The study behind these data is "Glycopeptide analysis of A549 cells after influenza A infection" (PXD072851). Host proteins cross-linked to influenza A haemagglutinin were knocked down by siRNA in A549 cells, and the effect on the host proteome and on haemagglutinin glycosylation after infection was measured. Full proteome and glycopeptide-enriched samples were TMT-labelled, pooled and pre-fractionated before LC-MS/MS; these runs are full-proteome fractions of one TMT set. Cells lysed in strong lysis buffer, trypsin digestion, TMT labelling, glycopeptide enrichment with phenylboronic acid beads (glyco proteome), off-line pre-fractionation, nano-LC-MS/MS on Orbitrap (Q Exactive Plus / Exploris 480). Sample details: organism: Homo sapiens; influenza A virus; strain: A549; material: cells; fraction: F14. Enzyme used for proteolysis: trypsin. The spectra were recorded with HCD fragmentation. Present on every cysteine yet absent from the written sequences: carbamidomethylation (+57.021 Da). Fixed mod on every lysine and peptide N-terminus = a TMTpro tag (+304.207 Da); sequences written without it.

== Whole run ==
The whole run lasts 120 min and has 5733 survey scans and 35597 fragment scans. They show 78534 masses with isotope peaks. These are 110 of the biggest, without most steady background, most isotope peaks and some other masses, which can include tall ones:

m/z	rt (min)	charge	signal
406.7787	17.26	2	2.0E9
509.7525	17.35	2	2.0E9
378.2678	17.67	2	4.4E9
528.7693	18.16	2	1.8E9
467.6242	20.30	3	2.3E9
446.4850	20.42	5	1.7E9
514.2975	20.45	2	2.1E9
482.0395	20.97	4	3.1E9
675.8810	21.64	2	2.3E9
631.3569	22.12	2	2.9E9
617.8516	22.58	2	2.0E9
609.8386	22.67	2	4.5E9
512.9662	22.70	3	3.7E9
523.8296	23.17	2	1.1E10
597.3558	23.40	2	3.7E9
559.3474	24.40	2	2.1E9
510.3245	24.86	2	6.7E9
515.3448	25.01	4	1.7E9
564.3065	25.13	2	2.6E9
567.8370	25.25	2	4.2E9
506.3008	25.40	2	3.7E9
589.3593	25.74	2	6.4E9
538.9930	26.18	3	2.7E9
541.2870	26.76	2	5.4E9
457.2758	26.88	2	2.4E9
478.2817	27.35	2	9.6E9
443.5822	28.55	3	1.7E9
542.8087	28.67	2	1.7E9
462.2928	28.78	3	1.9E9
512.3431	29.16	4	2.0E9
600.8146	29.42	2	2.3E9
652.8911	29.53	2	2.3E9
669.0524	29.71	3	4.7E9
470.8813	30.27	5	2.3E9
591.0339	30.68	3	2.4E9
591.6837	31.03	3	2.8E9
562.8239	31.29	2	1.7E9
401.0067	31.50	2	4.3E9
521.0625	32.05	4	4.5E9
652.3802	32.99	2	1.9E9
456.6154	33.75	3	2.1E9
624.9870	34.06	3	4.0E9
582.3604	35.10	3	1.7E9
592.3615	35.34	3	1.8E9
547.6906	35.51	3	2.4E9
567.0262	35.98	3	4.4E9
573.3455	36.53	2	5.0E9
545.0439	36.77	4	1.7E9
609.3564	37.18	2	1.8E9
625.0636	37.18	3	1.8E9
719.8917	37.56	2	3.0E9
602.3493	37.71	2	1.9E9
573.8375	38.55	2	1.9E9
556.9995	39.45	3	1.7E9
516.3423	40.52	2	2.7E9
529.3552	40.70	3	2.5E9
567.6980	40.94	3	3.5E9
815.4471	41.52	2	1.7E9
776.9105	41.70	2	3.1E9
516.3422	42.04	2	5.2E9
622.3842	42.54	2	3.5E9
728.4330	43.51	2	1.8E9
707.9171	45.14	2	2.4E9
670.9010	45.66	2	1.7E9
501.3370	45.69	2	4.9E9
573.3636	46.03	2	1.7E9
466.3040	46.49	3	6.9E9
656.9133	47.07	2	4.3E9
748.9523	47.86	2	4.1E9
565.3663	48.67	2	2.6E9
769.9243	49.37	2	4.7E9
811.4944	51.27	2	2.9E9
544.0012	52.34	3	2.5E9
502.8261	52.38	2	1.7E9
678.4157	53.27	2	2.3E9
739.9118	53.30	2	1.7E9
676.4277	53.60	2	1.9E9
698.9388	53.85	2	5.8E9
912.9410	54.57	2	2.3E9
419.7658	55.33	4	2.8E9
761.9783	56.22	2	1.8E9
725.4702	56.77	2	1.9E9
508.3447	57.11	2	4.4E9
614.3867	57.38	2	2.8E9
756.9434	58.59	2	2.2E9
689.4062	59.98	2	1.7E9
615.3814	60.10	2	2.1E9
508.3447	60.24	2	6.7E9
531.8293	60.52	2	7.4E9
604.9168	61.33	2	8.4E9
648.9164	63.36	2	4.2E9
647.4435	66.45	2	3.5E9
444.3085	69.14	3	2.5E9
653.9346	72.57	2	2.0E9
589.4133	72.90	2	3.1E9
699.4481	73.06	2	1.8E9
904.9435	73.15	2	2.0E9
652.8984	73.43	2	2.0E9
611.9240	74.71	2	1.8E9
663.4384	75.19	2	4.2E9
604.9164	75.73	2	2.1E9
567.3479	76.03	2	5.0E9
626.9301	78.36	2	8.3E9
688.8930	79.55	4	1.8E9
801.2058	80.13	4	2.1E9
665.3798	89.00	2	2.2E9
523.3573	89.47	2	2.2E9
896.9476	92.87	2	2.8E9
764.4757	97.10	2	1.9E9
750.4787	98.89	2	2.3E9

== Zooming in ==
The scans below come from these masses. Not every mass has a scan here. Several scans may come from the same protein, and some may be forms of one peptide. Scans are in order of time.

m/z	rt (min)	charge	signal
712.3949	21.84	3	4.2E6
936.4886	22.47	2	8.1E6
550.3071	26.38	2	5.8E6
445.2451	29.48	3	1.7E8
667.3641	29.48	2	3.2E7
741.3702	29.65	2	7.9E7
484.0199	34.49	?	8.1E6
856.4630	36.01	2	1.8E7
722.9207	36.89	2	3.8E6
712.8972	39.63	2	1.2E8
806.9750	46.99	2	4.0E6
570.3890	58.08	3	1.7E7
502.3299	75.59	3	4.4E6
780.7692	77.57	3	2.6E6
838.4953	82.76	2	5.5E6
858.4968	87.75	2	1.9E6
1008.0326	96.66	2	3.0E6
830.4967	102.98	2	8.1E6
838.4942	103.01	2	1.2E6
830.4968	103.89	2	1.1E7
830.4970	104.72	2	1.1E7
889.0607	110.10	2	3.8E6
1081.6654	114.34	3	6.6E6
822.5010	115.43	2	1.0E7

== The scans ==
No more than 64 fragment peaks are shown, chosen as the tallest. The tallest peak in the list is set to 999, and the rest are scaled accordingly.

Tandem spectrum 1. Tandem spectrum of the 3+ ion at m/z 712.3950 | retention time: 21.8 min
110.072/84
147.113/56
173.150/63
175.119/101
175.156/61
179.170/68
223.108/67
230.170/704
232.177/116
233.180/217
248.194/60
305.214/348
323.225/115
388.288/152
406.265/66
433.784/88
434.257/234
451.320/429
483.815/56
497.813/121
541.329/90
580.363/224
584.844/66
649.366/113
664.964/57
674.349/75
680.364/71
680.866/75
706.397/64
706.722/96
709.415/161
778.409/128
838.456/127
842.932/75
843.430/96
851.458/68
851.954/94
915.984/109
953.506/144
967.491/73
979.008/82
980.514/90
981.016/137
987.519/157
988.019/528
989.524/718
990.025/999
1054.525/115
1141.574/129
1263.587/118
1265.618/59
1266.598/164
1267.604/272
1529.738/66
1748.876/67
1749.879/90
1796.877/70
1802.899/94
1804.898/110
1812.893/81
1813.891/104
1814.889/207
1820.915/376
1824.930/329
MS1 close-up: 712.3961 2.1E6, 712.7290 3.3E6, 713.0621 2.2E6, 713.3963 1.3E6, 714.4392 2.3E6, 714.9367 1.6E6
Call: EKQSSEEEEK
P(correct): 0.99
Runners-up: none found
Annotated peaks: intact tag at 305.214, a1 at 406.265, b2^2 at 433.784, b1 at 434.257, y1 at 451.320, b3^2 at 497.813, b4^2 at 541.329, y2 at 580.363, b5^2 at 584.844, b6^2 at 649.366, precursor-H2O^3 at 706.397, precursor-NH3^3 at 706.722, b8^2 at 778.409, y4 at 838.456, b9^2 at 842.932, b9^2 iso1 at 843.430, y9^2 at 851.458, y9^2 iso1 at 851.954, y5 at 967.491, y6 at 1054.525

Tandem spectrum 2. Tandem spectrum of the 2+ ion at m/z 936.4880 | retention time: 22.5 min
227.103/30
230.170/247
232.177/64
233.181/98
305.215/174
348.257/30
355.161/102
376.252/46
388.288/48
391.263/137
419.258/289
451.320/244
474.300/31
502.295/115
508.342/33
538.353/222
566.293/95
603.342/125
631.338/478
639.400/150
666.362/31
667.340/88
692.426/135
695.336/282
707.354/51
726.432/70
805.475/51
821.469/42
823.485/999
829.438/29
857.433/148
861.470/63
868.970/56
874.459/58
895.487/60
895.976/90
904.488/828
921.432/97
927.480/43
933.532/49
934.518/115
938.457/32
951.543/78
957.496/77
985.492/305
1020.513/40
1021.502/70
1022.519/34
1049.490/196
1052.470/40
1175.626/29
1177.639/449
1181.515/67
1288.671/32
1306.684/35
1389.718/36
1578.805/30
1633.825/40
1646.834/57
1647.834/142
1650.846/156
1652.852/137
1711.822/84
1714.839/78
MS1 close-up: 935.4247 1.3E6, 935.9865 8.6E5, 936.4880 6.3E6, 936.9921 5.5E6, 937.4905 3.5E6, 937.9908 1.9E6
Call: NM(+15.99)EPEQPSTSK
P(correct): 0.99
Runners-up: none found
Annotated peaks: internal EP at 227.103, intact tag at 305.215, internal PEQ at 355.161, a1 at 391.263, b1 at 419.258, y1 at 451.320, b2-CH4SO at 502.295, y2 at 538.353, b2 at 566.293, b3-CH4SO at 631.338, y3 at 639.400, a3 at 667.340, b3 at 695.336, y4 at 726.432, y5-H2O at 805.475, y5 at 823.485, b5-CH4SO at 857.433, precursor-CH4SO^2 at 904.488, b5 at 921.432, precursor-H2O^2 at 927.480, y6-H2O at 933.532, y6-NH3 at 934.518, y6 at 951.543, b6-CH4SO at 985.492, a6 at 1021.502, b6 at 1049.490, y8 at 1177.639, y9-H2O at 1288.671, y9 at 1306.684, y10-CH4SO at 1389.718

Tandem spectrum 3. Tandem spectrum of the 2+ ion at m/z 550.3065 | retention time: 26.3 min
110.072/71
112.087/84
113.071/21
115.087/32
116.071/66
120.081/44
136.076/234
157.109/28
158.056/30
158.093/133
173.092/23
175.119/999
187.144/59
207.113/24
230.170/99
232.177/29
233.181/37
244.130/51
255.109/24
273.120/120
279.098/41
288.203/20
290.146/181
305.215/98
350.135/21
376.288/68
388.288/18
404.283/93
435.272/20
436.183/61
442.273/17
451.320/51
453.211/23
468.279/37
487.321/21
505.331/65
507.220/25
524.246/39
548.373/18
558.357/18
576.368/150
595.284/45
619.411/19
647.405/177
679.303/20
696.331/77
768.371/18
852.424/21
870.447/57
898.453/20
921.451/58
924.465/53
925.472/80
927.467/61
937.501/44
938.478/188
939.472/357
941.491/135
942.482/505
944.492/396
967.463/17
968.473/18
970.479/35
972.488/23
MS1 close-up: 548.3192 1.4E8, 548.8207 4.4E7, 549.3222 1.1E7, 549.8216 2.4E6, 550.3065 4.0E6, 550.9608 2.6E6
Call: VTAAYDR
P(correct): 0.99
Runners-up: none found
Annotated peaks: R-NH3 immonium at 112.087, Y immonium at 136.076, y1-H2O at 157.109, y1-NH3 at 158.093, internal TA at 173.092, y1 at 175.119, internal TAA at 244.130, y2-NH3 at 273.120, internal YD at 279.098, y2 at 290.146, intact tag at 305.215, internal AYD at 350.135, a1 at 376.288, b1 at 404.283, y3-NH3 at 436.183, y3 at 453.211, b2-H2O at 487.321, b2 at 505.331, y4-NH3 at 507.220, y4 at 524.246, a3 at 548.373, b3-H2O at 558.357, b3 at 576.368, y5 at 595.284, a4 at 619.411, b4 at 647.405, y6-NH3 at 679.303, y6 at 696.331

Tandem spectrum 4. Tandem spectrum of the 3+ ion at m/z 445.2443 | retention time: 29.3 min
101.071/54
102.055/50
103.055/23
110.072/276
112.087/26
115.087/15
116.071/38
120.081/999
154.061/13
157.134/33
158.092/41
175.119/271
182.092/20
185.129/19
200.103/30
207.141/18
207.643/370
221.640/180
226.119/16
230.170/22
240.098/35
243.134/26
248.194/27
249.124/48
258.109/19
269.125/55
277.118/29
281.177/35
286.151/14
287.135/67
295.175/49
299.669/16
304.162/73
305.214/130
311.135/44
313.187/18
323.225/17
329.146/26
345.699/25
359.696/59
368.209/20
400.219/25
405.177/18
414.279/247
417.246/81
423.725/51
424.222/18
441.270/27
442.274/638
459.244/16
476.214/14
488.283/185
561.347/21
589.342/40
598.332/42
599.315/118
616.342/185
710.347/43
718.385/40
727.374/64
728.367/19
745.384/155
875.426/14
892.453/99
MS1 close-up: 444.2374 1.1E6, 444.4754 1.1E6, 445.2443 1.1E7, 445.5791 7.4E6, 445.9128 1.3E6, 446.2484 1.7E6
Call: HFEQAIER
P(correct): 0.99
Runners-up: none found
Annotated peaks: Q immonium at 101.071, E immonium at 102.055, H immonium at 110.072, R-NH3 immonium at 112.087, F immonium at 120.081, internal AI-CO at 157.134, y1-NH3 at 158.092, y1 at 175.119, internal AI at 185.129, internal QA at 200.103, b1^2 at 221.640, internal EQ-H2O at 240.098, internal IE at 243.134, internal FE-CO at 249.124, internal EQ at 258.109, internal FE at 277.118, y2-H2O at 286.151, y2-NH3 at 287.135, b2^2 at 295.175, y5-H2O^2 at 299.669, y2 at 304.162, intact tag at 305.214, internal EQA-H2O at 311.135, internal QAI at 313.187, internal EQA at 329.146, b3^2 at 359.696, y3-NH3 at 400.219, internal FEQ at 405.177, a1 at 414.279, y3 at 417.246, b4^2 at 423.725, b1 at 442.274, b5^2 at 459.244, internal FEQA at 476.214, y4 at 488.283, a2 at 561.347, b2 at 589.342, y5-H2O at 598.332, y5-NH3 at 599.315, y5 at 616.342, b3 at 718.385, y6-H2O at 727.374, y6 at 745.384, y7-NH3 at 875.426, y7 at 892.453

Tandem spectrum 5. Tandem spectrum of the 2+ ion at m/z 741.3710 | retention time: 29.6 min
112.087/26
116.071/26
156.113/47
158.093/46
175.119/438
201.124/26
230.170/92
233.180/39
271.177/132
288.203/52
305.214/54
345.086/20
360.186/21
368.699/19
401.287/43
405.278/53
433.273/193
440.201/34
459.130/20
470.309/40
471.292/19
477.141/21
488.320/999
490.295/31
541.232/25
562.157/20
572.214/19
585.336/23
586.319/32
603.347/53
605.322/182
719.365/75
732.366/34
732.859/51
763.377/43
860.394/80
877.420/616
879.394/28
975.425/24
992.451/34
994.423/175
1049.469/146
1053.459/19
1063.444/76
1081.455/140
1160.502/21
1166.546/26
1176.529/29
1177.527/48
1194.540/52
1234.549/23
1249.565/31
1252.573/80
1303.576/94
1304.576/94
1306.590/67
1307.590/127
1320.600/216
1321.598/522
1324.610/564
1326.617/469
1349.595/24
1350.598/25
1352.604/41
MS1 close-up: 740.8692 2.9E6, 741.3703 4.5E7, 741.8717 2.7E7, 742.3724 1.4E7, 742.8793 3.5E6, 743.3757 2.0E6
Call: QGDNCDSIIR
P(correct): 0.99
Runners-up: none found
Annotated peaks: R-NH3 immonium at 112.087, y1-NH3 at 158.093, y1 at 175.119, internal SI at 201.124, y2-NH3 at 271.177, y2 at 288.203, intact tag at 305.214, y3 at 401.287, a1 at 405.278, b1 at 433.273, y4-H2O at 470.309, y4-NH3 at 471.292, internal NCDS at 477.141, y4 at 488.320, b2 at 490.295, y5-H2O at 585.336, y5-NH3 at 586.319, y5 at 603.347, b3 at 605.322, b4 at 719.365, precursor-H2O^2 at 732.366, precursor-NH3^2 at 732.859, y6 at 763.377, y7-NH3 at 860.394, y7 at 877.420, b5 at 879.394, y8-NH3 at 975.425, y8 at 992.451, b6 at 994.423, y9 at 1049.469, a7 at 1053.459, b7-H2O at 1063.444, b7 at 1081.455, a8 at 1166.546, b8-H2O at 1176.529, b8 at 1194.540

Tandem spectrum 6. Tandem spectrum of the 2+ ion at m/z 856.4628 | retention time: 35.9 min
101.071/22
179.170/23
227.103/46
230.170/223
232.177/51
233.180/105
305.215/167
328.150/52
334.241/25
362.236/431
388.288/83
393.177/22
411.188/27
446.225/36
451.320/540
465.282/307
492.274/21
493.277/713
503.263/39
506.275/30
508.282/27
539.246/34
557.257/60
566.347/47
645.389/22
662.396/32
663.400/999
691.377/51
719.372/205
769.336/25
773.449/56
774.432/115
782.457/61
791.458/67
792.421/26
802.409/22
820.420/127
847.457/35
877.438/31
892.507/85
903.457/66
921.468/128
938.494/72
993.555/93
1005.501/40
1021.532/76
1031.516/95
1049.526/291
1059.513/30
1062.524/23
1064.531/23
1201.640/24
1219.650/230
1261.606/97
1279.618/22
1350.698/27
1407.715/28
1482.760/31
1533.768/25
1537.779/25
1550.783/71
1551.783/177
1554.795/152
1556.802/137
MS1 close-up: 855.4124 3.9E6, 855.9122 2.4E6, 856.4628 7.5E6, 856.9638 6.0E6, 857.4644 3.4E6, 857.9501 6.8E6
Call: GMPETTQPDK
P(correct): 0.99
Runners-up: none found
Annotated peaks: Q immonium at 101.071, internal PE at 227.103, intact tag at 305.215, internal PET at 328.150, a1 at 334.241, b1 at 362.236, y1 at 451.320, a2 at 465.282, b2 at 493.277, internal PETTQ at 557.257, y2 at 566.347, y3-H2O at 645.389, y3 at 663.400, a4 at 691.377, b4 at 719.372, y4-H2O at 773.449, y4-NH3 at 774.432, y4 at 791.458, a5 at 792.421, b5-H2O at 802.409, b5 at 820.420, precursor-H2O^2 at 847.457, y5 at 892.507, b6-H2O at 903.457, b6 at 921.468, y6 at 993.555, a7 at 1021.532, b7-H2O at 1031.516, b7 at 1049.526, y8-H2O at 1201.640, y8 at 1219.650, b9 at 1261.606, y9 at 1350.698

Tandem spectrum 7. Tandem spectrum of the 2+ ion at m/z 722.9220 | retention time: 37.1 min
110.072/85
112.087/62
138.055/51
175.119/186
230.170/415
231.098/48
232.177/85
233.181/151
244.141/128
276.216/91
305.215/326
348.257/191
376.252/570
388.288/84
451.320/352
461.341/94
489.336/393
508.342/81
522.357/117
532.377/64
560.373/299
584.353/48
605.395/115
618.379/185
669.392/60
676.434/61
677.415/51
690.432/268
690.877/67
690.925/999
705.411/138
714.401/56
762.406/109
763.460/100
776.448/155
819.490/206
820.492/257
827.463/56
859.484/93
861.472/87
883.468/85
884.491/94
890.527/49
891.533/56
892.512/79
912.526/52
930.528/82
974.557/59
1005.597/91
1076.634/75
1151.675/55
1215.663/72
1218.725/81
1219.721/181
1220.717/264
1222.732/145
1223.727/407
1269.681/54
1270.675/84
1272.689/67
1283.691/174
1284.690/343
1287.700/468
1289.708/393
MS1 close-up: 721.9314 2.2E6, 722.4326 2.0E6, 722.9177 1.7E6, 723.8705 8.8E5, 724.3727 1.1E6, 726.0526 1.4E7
Call: ALESAM(+15.99)AK
P(correct): 0.99
Runners-up: none found
Annotated peaks: intact tag at 305.215, a1 at 348.257, b1 at 376.252, y1 at 451.320, a2 at 461.341, b2 at 489.336, y2 at 522.357, y3-CH4SO at 605.395, b3 at 618.379, y3 at 669.392, y4-CH4SO at 676.434, a4 at 677.415, precursor-CH4SO^2 at 690.925, b4 at 705.411, precursor-NH3^2 at 714.401, y5-CH4SO at 763.460, b5 at 776.448, y5 at 827.463, b6-CH4SO at 859.484, y6-CH4SO at 892.512, b7-CH4SO at 930.528, y7-CH4SO at 1005.597

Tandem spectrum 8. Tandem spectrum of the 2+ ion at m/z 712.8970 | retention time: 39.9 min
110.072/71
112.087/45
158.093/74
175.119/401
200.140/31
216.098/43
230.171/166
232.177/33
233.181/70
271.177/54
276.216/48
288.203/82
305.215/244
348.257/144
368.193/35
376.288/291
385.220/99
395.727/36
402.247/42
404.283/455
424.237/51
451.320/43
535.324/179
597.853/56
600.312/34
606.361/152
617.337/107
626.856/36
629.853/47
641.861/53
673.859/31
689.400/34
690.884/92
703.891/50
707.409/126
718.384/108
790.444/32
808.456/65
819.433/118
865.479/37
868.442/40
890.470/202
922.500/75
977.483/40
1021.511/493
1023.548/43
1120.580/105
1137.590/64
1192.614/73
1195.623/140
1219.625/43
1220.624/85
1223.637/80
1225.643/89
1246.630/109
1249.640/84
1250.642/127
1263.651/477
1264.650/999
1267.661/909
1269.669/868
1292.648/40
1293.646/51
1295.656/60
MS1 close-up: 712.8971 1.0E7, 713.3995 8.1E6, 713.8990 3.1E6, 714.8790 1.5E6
Call: VMATTGGTNLR
P(correct): 0.99
Runners-up: none found
Annotated peaks: R-NH3 immonium at 112.087, y1-NH3 at 158.093, y1 at 175.119, internal TGG at 216.098, y2-NH3 at 271.177, y2 at 288.203, intact tag at 305.215, a1 at 376.288, y3-NH3 at 385.220, y3 at 402.247, b1 at 404.283, b2 at 535.324, y6-NH3 at 600.312, b3 at 606.361, y6 at 617.337, b4-H2O at 689.400, precursor-H2O^2 at 703.891, b4 at 707.409, y7 at 718.384, b5-H2O at 790.444, b5 at 808.456, y8 at 819.433, b6 at 865.479, y9 at 890.470, b7 at 922.500, y10 at 1021.511, b8 at 1023.548, b9 at 1137.590

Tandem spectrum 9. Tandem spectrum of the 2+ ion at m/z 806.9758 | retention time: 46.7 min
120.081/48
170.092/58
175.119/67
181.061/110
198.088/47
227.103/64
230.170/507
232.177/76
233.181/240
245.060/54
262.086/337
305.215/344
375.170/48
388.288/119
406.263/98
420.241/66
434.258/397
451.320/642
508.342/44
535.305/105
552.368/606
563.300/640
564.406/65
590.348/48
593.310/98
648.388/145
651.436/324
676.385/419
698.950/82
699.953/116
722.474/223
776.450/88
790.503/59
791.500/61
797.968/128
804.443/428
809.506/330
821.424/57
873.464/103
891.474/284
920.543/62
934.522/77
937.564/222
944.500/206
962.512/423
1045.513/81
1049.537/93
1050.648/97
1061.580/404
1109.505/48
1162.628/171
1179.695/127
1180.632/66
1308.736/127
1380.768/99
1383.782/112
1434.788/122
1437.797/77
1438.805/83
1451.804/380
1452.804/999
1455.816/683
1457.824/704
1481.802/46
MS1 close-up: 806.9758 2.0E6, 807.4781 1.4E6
Call: EEIQSAVTK
P(correct): 0.99
Runners-up: none found
Annotated peaks: intact tag at 305.215, a1 at 406.263, b1 at 434.258, y1 at 451.320, a2 at 535.305, y2 at 552.368, b2 at 563.300, y8^2 at 590.348, a3 at 648.388, y3 at 651.436, b3 at 676.385, y4 at 722.474, a4 at 776.450, y5-H2O at 791.500, precursor-H2O^2 at 797.968, b4 at 804.443, y5 at 809.506, b5-H2O at 873.464, b5 at 891.474, y6-NH3 at 920.543, a6 at 934.522, y6 at 937.564, b6-H2O at 944.500, b6 at 962.512, y7 at 1050.648, b7 at 1061.580, b8 at 1162.628, y8 at 1179.695

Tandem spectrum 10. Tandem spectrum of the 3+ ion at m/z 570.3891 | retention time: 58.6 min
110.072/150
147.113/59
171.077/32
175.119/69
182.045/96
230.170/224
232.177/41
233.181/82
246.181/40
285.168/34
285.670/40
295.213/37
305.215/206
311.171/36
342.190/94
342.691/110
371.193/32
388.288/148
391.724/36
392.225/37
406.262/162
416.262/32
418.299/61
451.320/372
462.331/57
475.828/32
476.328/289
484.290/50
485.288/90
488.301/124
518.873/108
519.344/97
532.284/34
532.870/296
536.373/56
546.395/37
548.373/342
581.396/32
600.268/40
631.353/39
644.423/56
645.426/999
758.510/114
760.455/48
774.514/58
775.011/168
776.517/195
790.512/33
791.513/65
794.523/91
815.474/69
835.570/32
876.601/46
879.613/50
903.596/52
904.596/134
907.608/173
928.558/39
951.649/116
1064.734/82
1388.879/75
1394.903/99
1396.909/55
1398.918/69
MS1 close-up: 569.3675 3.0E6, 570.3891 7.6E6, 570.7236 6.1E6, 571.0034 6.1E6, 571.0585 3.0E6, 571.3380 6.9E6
Call: TLKLPPK
P(correct): 0.99
Runners-up: none found
Annotated peaks: intact tag at 305.215, b1 at 406.262, y1 at 451.320, b3^2 at 476.328, b2 at 519.344, b4^2 at 532.870, internal LK at 546.395, y2 at 548.373, b5^2 at 581.396, y3 at 645.426, y4 at 758.510, b3 at 951.649, b4 at 1064.734
Likely interfering peptide: AGHNVIALVGGATAR [z=3] - y1 at 175.119, y6 at 532.284, y7 at 631.353, y9 at 815.474, y10 at 928.558

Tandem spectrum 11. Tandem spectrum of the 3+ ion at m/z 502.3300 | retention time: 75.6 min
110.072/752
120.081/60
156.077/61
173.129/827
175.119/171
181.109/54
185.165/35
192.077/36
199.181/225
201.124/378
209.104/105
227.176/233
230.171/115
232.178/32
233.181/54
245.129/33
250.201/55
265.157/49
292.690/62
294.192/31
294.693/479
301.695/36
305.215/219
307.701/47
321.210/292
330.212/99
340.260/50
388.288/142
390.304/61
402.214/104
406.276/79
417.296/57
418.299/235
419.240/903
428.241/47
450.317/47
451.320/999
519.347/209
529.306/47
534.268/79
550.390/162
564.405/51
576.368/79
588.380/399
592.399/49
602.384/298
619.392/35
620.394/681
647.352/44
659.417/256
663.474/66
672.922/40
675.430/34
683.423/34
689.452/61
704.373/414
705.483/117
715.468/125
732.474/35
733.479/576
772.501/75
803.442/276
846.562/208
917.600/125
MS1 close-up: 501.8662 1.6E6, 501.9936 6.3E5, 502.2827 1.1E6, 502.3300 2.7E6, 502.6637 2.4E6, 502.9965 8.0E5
Call: LTTLLAHK
P(correct): 0.99
Runners-up: none found
Annotated peaks: H immonium at 110.072, internal AH-CO at 181.109, internal LL-CO at 199.181, internal AH at 209.104, internal LL at 227.176, y2^2 at 294.693, intact tag at 305.215, y3^2 at 330.212, a1 at 390.304, b1 at 418.299, y1 at 451.320, b2 at 519.347, y2 at 588.380, a3 at 592.399, b3-H2O at 602.384, b3 at 620.394, y3 at 659.417, a4 at 705.483, b4-H2O at 715.468, b4 at 733.479, y4 at 772.501, b5 at 846.562, b6 at 917.600

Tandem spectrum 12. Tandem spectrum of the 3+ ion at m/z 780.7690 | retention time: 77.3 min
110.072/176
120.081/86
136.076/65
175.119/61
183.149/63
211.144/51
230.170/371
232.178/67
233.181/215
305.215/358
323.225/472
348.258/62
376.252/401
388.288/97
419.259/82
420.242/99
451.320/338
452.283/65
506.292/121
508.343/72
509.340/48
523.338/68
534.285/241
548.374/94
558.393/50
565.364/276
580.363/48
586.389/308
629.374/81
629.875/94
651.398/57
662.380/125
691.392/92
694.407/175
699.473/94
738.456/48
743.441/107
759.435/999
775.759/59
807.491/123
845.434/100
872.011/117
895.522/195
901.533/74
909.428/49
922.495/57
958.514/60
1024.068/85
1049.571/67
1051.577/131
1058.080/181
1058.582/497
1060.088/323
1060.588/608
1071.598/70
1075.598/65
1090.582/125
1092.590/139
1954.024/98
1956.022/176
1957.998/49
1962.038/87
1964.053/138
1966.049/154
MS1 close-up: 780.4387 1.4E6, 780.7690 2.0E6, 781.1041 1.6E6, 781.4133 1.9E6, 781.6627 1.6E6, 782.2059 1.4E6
Call: NDM(+15.99)VELLGPRPFAEK
P(correct): 0.90
Runners-up: none found
Annotated peaks: F immonium at 120.081, intact tag at 305.215, b1 at 419.259, y1 at 451.320, a2 at 506.292, b2 at 534.285, y2 at 580.363, y3 at 651.398, precursor-CH4SO^3 at 759.435, b5-CH4SO at 845.434, y5 at 895.522, b5 at 909.428, b6-CH4SO at 958.514, b7-CH4SO at 1071.598

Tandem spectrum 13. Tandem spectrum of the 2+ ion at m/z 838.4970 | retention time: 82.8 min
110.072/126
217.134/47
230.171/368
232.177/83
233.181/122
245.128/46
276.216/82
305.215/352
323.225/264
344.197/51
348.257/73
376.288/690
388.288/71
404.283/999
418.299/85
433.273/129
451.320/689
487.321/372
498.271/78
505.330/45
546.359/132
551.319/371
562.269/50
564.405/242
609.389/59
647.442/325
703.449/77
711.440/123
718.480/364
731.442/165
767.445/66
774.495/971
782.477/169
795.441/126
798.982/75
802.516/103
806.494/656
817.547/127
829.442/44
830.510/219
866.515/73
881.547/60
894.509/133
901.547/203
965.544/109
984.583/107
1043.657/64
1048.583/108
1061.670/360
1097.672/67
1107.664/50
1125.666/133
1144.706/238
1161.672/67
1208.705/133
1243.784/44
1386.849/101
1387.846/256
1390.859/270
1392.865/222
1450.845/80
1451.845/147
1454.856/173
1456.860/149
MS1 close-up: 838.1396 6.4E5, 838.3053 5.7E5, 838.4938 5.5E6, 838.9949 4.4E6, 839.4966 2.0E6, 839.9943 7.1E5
Call: VM(+15.99)PFVAM(+15.99)IK
P(correct): 0.99
Runners-up: none found
Annotated peaks: intact tag at 305.215, internal PFV at 344.197, a1 at 376.288, b1 at 404.283, y1 at 451.320, b2-CH4SO at 487.321, b2 at 551.319, internal PFVAM(+15.99) at 562.269, y2 at 564.405, y3-CH4SO at 647.442, y3 at 711.440, y4-CH4SO at 718.480, b4-CH4SO at 731.442, a4 at 767.445, y4 at 782.477, b4 at 795.441, precursor-CH4SO^2 at 806.494, y5-CH4SO at 817.547, b5-CH4SO at 830.510, a5 at 866.515, y5 at 881.547, b5 at 894.509, b6-CH4SO at 901.547, b6 at 965.544, b7-CH4SO at 1048.583, y7-CH4SO at 1061.670, y7 at 1125.666, b8-CH4SO at 1161.672, y8-CH4SO at 1208.705

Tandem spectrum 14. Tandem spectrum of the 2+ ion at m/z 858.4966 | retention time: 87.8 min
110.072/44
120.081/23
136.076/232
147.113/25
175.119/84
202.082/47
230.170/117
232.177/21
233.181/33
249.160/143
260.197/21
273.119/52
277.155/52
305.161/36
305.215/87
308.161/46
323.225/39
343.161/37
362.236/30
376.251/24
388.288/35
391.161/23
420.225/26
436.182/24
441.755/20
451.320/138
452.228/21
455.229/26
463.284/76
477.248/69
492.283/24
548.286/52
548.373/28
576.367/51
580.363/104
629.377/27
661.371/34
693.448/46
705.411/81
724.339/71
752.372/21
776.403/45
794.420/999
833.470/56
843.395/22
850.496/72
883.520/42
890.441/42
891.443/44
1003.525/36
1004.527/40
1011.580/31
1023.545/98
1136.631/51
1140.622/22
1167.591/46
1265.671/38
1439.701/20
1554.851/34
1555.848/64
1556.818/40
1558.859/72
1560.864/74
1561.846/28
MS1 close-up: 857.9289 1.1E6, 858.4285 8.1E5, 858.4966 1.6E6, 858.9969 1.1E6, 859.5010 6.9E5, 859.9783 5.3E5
Call: GTLEQW(+3.99)IEK
P(correct): 0.90
Runners-up: none found
Annotated peaks: intact tag at 305.215, b1 at 362.236, y1 at 451.320, b2 at 463.284, a3 at 548.373, b3 at 576.367, y2 at 580.363, y3 at 693.448, b4 at 705.411, b5 at 833.470, y4 at 883.520, y5 at 1011.580, b6 at 1023.545, b7 at 1136.631, y6 at 1140.622, b8 at 1265.671

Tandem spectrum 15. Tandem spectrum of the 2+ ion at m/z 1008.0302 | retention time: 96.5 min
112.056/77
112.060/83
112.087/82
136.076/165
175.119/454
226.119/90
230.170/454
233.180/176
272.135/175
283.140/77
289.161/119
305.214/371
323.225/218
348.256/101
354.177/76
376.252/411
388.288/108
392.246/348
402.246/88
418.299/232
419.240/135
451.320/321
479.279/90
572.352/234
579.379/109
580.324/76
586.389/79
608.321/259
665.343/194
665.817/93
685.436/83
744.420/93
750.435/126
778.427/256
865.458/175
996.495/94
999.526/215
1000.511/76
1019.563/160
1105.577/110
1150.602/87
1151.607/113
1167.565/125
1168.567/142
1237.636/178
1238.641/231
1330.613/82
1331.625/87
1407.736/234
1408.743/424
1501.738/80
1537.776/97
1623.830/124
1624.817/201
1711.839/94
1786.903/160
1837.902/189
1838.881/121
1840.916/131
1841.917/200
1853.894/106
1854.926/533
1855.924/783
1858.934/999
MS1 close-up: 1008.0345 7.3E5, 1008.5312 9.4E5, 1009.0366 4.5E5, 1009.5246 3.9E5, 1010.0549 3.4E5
Call: SSEGLSMGNYIGLINR
P(correct): 0.99
Runners-up: none found
Annotated peaks: R-NH3 immonium at 112.087, Y immonium at 136.076, y1 at 175.119, y2-NH3 at 272.135, y2 at 289.161, intact tag at 305.214, b1 at 392.246, y3 at 402.246, b2 at 479.279, y5 at 572.352, a3 at 580.324, b3 at 608.321, b4 at 665.343, y6 at 685.436, a5 at 750.435, b5 at 778.427, b6 at 865.458, b7 at 996.495, precursor-NH3^2 at 999.526, y9 at 1019.563, y10 at 1150.602, y10 iso1 at 1151.607, b9 at 1167.565, b9 iso1 at 1168.567, y11 at 1237.636, y11 iso1 at 1238.641, y13 at 1407.736, y15 at 1623.830

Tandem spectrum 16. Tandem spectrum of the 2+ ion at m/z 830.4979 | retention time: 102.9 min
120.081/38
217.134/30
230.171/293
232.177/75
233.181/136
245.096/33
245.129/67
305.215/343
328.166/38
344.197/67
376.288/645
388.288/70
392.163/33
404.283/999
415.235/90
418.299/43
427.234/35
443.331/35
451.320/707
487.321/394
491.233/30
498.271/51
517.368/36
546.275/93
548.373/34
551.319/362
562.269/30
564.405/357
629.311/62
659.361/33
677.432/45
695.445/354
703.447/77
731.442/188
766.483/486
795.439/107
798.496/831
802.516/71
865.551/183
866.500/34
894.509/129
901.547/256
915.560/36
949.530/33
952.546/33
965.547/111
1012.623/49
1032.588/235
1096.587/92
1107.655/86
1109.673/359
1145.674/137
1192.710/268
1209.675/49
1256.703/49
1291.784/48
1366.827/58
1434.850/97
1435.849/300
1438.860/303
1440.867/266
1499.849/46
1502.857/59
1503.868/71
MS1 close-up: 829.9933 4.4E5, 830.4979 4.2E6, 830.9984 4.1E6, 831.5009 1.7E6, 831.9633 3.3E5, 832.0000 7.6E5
Against scan 13, the neutral mass is about 16.00 Da lighter. Recurring here: scan 13's b1, b2, b4, b5, b6, y1 and y2. Moved by the same mass: scan 13's y3 to 695.445, y4 to 766.483, y5 to 865.551, y7 to 1109.673.
Call: VM(+15.99)PFVAMIK
P(correct): 0.99
Runners-up: none found
Annotated peaks: F immonium at 120.081, internal PF-CO at 217.134, internal M(+15.99)P at 245.096, internal PF at 245.129, intact tag at 305.215, internal PFV at 344.197, a1 at 376.288, internal M(+15.99)PF at 392.163, b1 at 404.283, internal PFVA at 415.235, y1 at 451.320, b2-CH4SO at 487.321, internal M(+15.99)PFV at 491.233, internal PFVAM at 546.275, b2 at 551.319, y2 at 564.405, internal PFVAMI at 659.361, y3-H2O at 677.432, y3 at 695.445, b4-CH4SO at 731.442, y4 at 766.483, b4 at 795.439, precursor-CH4SO^2 at 798.496, y5 at 865.551, b5 at 894.509, b6-CH4SO at 901.547, b6 at 965.547, y6 at 1012.623, b7-CH4SO at 1032.588, b7 at 1096.587, y7 at 1109.673, b8-CH4SO at 1145.674, y8-CH4SO at 1192.710, b8 at 1209.675, y8 at 1256.703

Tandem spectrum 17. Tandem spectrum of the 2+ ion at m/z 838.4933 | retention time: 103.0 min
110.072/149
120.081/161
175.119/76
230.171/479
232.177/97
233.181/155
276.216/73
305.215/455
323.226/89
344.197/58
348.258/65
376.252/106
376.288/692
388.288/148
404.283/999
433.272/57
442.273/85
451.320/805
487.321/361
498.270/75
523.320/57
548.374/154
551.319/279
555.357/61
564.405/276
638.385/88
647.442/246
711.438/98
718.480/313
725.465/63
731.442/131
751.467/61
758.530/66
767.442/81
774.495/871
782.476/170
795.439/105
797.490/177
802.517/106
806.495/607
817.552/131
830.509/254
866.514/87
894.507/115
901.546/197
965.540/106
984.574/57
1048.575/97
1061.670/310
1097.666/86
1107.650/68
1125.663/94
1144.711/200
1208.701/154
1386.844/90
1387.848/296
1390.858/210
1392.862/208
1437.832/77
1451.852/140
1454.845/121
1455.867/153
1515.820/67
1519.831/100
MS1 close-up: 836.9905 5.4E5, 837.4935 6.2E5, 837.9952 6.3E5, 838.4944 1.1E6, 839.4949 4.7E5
The same precursor as scan 13, but 20 min later. Shared peaks include scan 13's b4, b5, b6, y1, y2, y3, y4 and y7.
Call: VM(+15.99)PFVAM(+15.99)IK
P(correct): 0.99
Runners-up: none found
Annotated peaks: F immonium at 120.081, intact tag at 305.215, internal PFV at 344.197, a1 at 376.288, b1 at 404.283, y1 at 451.320, b2-CH4SO at 487.321, a2 at 523.320, b2 at 551.319, y2 at 564.405, y3-CH4SO at 647.442, y3 at 711.438, y4-CH4SO at 718.480, b4-CH4SO at 731.442, a4 at 767.442, y4 at 782.476, b4 at 795.439, precursor-CH4SO^2 at 806.495, b5-CH4SO at 830.509, a5 at 866.514, b5 at 894.507, b6-CH4SO at 901.546, b6 at 965.540, b7-CH4SO at 1048.575, y7-CH4SO at 1061.670, y7 at 1125.663, y8-CH4SO at 1208.701

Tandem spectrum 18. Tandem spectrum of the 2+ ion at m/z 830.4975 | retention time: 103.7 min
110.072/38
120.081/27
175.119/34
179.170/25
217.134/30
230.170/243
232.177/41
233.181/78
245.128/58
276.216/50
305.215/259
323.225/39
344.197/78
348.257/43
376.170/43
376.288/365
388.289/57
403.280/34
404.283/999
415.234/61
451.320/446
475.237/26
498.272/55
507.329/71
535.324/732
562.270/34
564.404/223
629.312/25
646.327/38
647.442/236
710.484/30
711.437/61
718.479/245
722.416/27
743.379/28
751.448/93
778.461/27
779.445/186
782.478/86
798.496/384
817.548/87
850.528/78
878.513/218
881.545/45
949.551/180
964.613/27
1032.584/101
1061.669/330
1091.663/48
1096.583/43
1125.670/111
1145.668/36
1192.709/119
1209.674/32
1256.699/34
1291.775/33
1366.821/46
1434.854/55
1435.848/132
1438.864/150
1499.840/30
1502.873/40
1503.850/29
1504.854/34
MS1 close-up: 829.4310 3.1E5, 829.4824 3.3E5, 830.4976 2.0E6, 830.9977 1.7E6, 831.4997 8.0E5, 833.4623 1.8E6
The same precursor as scan 16. A modification may sit on another residue here, which would move the fragments between the two sites. Recurring here: scan 16's b1, b7, b8, y1, y2 and y8.
Call: VMPFVAM(+15.99)IK
P(correct): 0.99
Runners-up: none found
Annotated peaks: F immonium at 120.081, internal PF-CO at 217.134, internal PF at 245.128, intact tag at 305.215, internal PFV at 344.197, internal MPF at 376.170, a1 at 376.288, b1 at 404.283, internal PFVA at 415.234, y1 at 451.320, internal MPFV at 475.237, a2 at 507.329, b2 at 535.324, internal PFVAM(+15.99) at 562.270, y2 at 564.404, y3-CH4SO at 647.442, y3 at 711.437, y4-CH4SO at 718.479, a4 at 751.448, b4 at 779.445, y4 at 782.478, precursor-CH4SO^2 at 798.496, y5-CH4SO at 817.548, b5 at 878.513, y5 at 881.545, b6 at 949.551, y6-CH4SO at 964.613, b7-CH4SO at 1032.584, y7-CH4SO at 1061.669, b7 at 1096.583, y7 at 1125.670, b8-CH4SO at 1145.668, y8-CH4SO at 1192.709, b8 at 1209.674, y8 at 1256.699

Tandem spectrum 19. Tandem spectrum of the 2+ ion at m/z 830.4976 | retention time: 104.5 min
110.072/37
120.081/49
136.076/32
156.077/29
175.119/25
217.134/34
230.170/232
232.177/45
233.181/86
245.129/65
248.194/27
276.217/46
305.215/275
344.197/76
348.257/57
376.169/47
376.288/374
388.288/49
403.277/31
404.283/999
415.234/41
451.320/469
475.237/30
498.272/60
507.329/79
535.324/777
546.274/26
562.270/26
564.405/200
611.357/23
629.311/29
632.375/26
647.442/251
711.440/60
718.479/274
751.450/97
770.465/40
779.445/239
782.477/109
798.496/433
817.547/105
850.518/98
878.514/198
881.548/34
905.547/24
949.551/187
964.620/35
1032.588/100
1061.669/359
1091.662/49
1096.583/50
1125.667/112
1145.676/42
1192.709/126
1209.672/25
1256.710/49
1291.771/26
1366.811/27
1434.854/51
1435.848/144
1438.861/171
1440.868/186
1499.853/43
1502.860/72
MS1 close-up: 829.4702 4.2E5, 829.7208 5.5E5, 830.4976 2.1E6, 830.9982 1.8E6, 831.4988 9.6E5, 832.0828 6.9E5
Same precursor as scan 18. The peaks in common include that scan's b8, y1, y2, y3, y4, y5, y7 and y8.
Call: VMPFVAM(+15.99)IK
P(correct): 0.99
Runners-up: none found
Annotated peaks: F immonium at 120.081, internal PF-CO at 217.134, internal PF at 245.129, intact tag at 305.215, internal PFV at 344.197, internal MPF at 376.169, a1 at 376.288, b1 at 404.283, internal PFVA at 415.234, y1 at 451.320, internal MPFV at 475.237, a2 at 507.329, b2 at 535.324, internal PFVAM(+15.99) at 562.270, y2 at 564.405, b3 at 632.375, y3-CH4SO at 647.442, y3 at 711.440, y4-CH4SO at 718.479, a4 at 751.450, b4 at 779.445, y4 at 782.477, precursor-CH4SO^2 at 798.496, y5-CH4SO at 817.547, a5 at 850.518, b5 at 878.514, y5 at 881.548, b6 at 949.551, y6-CH4SO at 964.620, b7-CH4SO at 1032.588, y7-CH4SO at 1061.669, b7 at 1096.583, y7 at 1125.667, b8-CH4SO at 1145.676, y8-CH4SO at 1192.709, b8 at 1209.672, y8 at 1256.710

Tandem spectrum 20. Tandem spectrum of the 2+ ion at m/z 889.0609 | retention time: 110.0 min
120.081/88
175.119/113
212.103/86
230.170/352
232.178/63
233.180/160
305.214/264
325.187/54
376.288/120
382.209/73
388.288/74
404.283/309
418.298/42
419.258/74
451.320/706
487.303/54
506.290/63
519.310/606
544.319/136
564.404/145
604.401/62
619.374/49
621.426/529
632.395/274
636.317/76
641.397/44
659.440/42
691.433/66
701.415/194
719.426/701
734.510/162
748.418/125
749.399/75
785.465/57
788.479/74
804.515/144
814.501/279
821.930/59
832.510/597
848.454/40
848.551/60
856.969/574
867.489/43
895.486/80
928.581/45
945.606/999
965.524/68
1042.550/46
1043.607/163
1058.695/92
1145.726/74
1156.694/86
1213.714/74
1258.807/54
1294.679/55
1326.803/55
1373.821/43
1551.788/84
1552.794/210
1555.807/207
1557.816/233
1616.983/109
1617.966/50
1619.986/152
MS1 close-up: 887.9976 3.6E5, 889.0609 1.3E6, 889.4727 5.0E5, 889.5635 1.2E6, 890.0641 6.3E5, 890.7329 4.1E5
Call: VDLSLPNIGIK
P(correct): 0.99
Runners-up: none found
Annotated peaks: internal PN at 212.103, intact tag at 305.214, internal LPN at 325.187, a1 at 376.288, internal PNIG at 382.209, b1 at 404.283, y1 at 451.320, b2 at 519.310, y2 at 564.404, a3 at 604.401, y3 at 621.426, b3 at 632.395, a4 at 691.433, b4-H2O at 701.415, b4 at 719.426, y4 at 734.510, a5 at 804.515, b5-H2O at 814.501, b5 at 832.510, y5 at 848.551, y6-NH3 at 928.581, y6 at 945.606, b7 at 1043.607, y7 at 1058.695, y8 at 1145.726, b8 at 1156.694, b9 at 1213.714, y9 at 1258.807, b10 at 1326.803

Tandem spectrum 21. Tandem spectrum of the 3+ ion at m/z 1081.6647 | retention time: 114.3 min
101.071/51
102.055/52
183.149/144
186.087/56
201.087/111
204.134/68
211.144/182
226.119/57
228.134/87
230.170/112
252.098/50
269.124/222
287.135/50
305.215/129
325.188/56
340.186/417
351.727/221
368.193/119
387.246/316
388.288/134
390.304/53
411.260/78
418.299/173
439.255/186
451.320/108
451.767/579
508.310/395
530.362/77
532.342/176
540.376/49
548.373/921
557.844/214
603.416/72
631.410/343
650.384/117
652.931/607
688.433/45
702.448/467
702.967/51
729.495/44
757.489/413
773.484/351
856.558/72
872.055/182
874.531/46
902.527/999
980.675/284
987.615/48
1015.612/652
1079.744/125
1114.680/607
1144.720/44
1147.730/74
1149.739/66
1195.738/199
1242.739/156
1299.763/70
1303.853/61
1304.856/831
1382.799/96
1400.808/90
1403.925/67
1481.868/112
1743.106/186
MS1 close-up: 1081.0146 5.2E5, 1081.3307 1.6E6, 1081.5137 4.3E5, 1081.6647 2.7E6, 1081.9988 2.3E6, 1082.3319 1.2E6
Call: LNVAAELVQGTVPLEVPQVKPK at M+1
P(correct): 0.99
Runners-up: none found
Annotated peaks: Q immonium at 101.071, E immonium at 102.055, internal PL-CO at 183.149, internal QG at 186.087, internal AE at 201.087, internal PL at 211.144, internal PQ at 226.119, internal VQ at 228.134, internal QGT-H2O at 269.124, internal QGT at 287.135, intact tag at 305.215, internal VPQ at 325.188, internal PLE at 340.186, a1 at 390.304, internal TVPL at 411.260, b1 at 418.299, internal VPLE at 439.255, y1 at 451.320, y2-H2O at 530.362, b2 at 532.342, y4^2 at 540.376, y2 at 548.373, a3 at 603.416, b3 at 631.410, y6^2 at 652.931, b4 at 702.448, internal PQVK at 757.489, b5 at 773.484, y10^2 at 872.055, a6 at 874.531, b6 at 902.527, y3 at 980.675, a7 at 987.615, b7 at 1015.612, y4 at 1079.744, b8 at 1114.680, b9 at 1242.739, b10 at 1299.763, y6 at 1304.856, b11-H2O at 1382.799, b11 at 1400.808, y7 at 1403.925, b12-H2O at 1481.868, y10 at 1743.106

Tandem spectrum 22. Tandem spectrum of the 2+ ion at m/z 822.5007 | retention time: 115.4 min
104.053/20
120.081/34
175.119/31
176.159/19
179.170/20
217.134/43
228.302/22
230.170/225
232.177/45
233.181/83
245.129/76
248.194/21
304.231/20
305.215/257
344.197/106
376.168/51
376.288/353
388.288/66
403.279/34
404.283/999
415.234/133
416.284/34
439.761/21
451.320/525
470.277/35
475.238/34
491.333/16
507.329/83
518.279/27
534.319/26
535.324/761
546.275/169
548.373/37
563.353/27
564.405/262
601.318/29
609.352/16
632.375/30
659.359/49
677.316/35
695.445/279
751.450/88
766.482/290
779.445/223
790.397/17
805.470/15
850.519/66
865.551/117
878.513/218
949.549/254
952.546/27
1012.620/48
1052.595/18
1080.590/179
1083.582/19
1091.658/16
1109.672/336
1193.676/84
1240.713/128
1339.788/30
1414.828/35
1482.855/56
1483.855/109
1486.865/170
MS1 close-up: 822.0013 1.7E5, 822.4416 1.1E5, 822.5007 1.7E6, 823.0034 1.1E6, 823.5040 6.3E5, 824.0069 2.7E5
Relative to scan 18, this peptide measures about 15.99 Da lighter. Shared peaks include that scan's b1, b2, b4, b5, b6, y1 and y2. Moved by the same mass: that scan's b7 to 1080.590, b8 to 1193.676, y3 to 695.445, y4 to 766.482, y5 to 865.551.
Call: VMPFVAMIK
P(correct): 0.99
Runners-up: none found
Annotated peaks: M immonium at 104.053, F immonium at 120.081, internal PF-CO at 217.134, internal PF at 245.129, intact tag at 305.215, internal PFV at 344.197, internal MPF at 376.168, a1 at 376.288, b1 at 404.283, internal PFVA at 415.234, y1 at 451.320, internal MPFV at 475.238, a2 at 507.329, b2 at 535.324, internal PFVAM at 546.275, y2 at 564.405, b3 at 632.375, internal PFVAMI at 659.359, y3 at 695.445, a4 at 751.450, y4 at 766.482, b4 at 779.445, a5 at 850.519, y5 at 865.551, b5 at 878.513, b6 at 949.549, y6 at 1012.620, a7 at 1052.595, b7 at 1080.590, y7 at 1109.672, b8 at 1193.676, y8 at 1240.713

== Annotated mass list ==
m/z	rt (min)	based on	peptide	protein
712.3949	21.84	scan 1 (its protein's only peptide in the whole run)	EKQSSEEEEK	SLC39A7 (rests on one peptide)
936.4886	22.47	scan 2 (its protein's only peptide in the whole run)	NM(+15.99)EPEQPSTSK	AVEN (rests on one peptide)
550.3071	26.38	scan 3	VTAAYDR	IQGAP3
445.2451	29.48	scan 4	HFEQAIER	AFG3L2
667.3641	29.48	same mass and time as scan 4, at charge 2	HFEQAIER	AFG3L2
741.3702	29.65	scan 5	QGDNCDSIIR	LARS1
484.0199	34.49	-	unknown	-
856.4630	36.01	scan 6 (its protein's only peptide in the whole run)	GMPETTQPDK	BAG3 (rests on one peptide)
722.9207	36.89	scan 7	ALESAM(+15.99)AK	IQGAP3
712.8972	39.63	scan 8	VMATTGGTNLR	DDX6
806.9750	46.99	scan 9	EEIQSAVTK	IQGAP3
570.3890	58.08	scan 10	TLKLPPK	DDX6
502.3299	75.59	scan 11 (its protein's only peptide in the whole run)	LTTLLAHK	WDR91 (rests on one peptide)
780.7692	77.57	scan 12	NDM(+15.99)VELLGPRPFAEK	AFG3L2
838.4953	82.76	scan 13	VM(+15.99)PFVAM(+15.99)IK	LARS1
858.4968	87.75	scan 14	GTLEQW(+3.99)IEK	EIF2AK2
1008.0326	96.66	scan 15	SSEGLSMGNYIGLINR	EIF2AK2
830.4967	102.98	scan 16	VM(+15.99)PFVAMIK	LARS1
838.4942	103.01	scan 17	VM(+15.99)PFVAM(+15.99)IK	LARS1
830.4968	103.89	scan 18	VMPFVAM(+15.99)IK	LARS1
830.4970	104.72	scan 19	VMPFVAM(+15.99)IK	LARS1
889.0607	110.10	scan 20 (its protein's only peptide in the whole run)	VDLSLPNIGIK	MVK (rests on one peptide)
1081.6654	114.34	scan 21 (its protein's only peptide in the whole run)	LNVAAELVQGTVPLEVPQVKPK at M+1	AVEN (rests on one peptide)
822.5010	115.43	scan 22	VMPFVAMIK	LARS1

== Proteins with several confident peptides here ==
- Scans 2 and 21: 2 peptides of Cell death regulator Aven (AVEN, Q9NQS1). These scans cover residues 196-217 and 336-346 of its 362 residues.
- Scans 3, 7 and 9: 3 peptides of Ras GTPase-activating-like protein IQGAP3 (IQGAP3, Q86VI3). These scans cover residues 653-660 and 708-723 of its 1631 residues.
- Scans 4 and 12: 2 peptides of Mitochondrial inner membrane m-AAA protease component AFG3L2 (AFG3L2, Q9Y4W6). These scans cover residues 544-551 and 739-753 of its 797 residues.
- Scans 5, 13, 16, 17, 18, 19 and 22: 2 peptides of Leucine--tRNA ligase, cytoplasmic (LARS1, Q9P2J5). These scans cover residues 989-997 and 1089-1098 of its 1176 residues.
- Scans 8 and 10: 2 peptides of Probable ATP-dependent RNA helicase DDX6 (DDX6, P26196). These scans cover residues 75-81 and 196-206 of its 483 residues.
- Scans 14 and 15: 2 peptides of Interferon-induced, double-stranded RNA-activated protein kinase (EIF2AK2, P19525). These scans cover residues 92-107 and 372-380 of its 551 residues.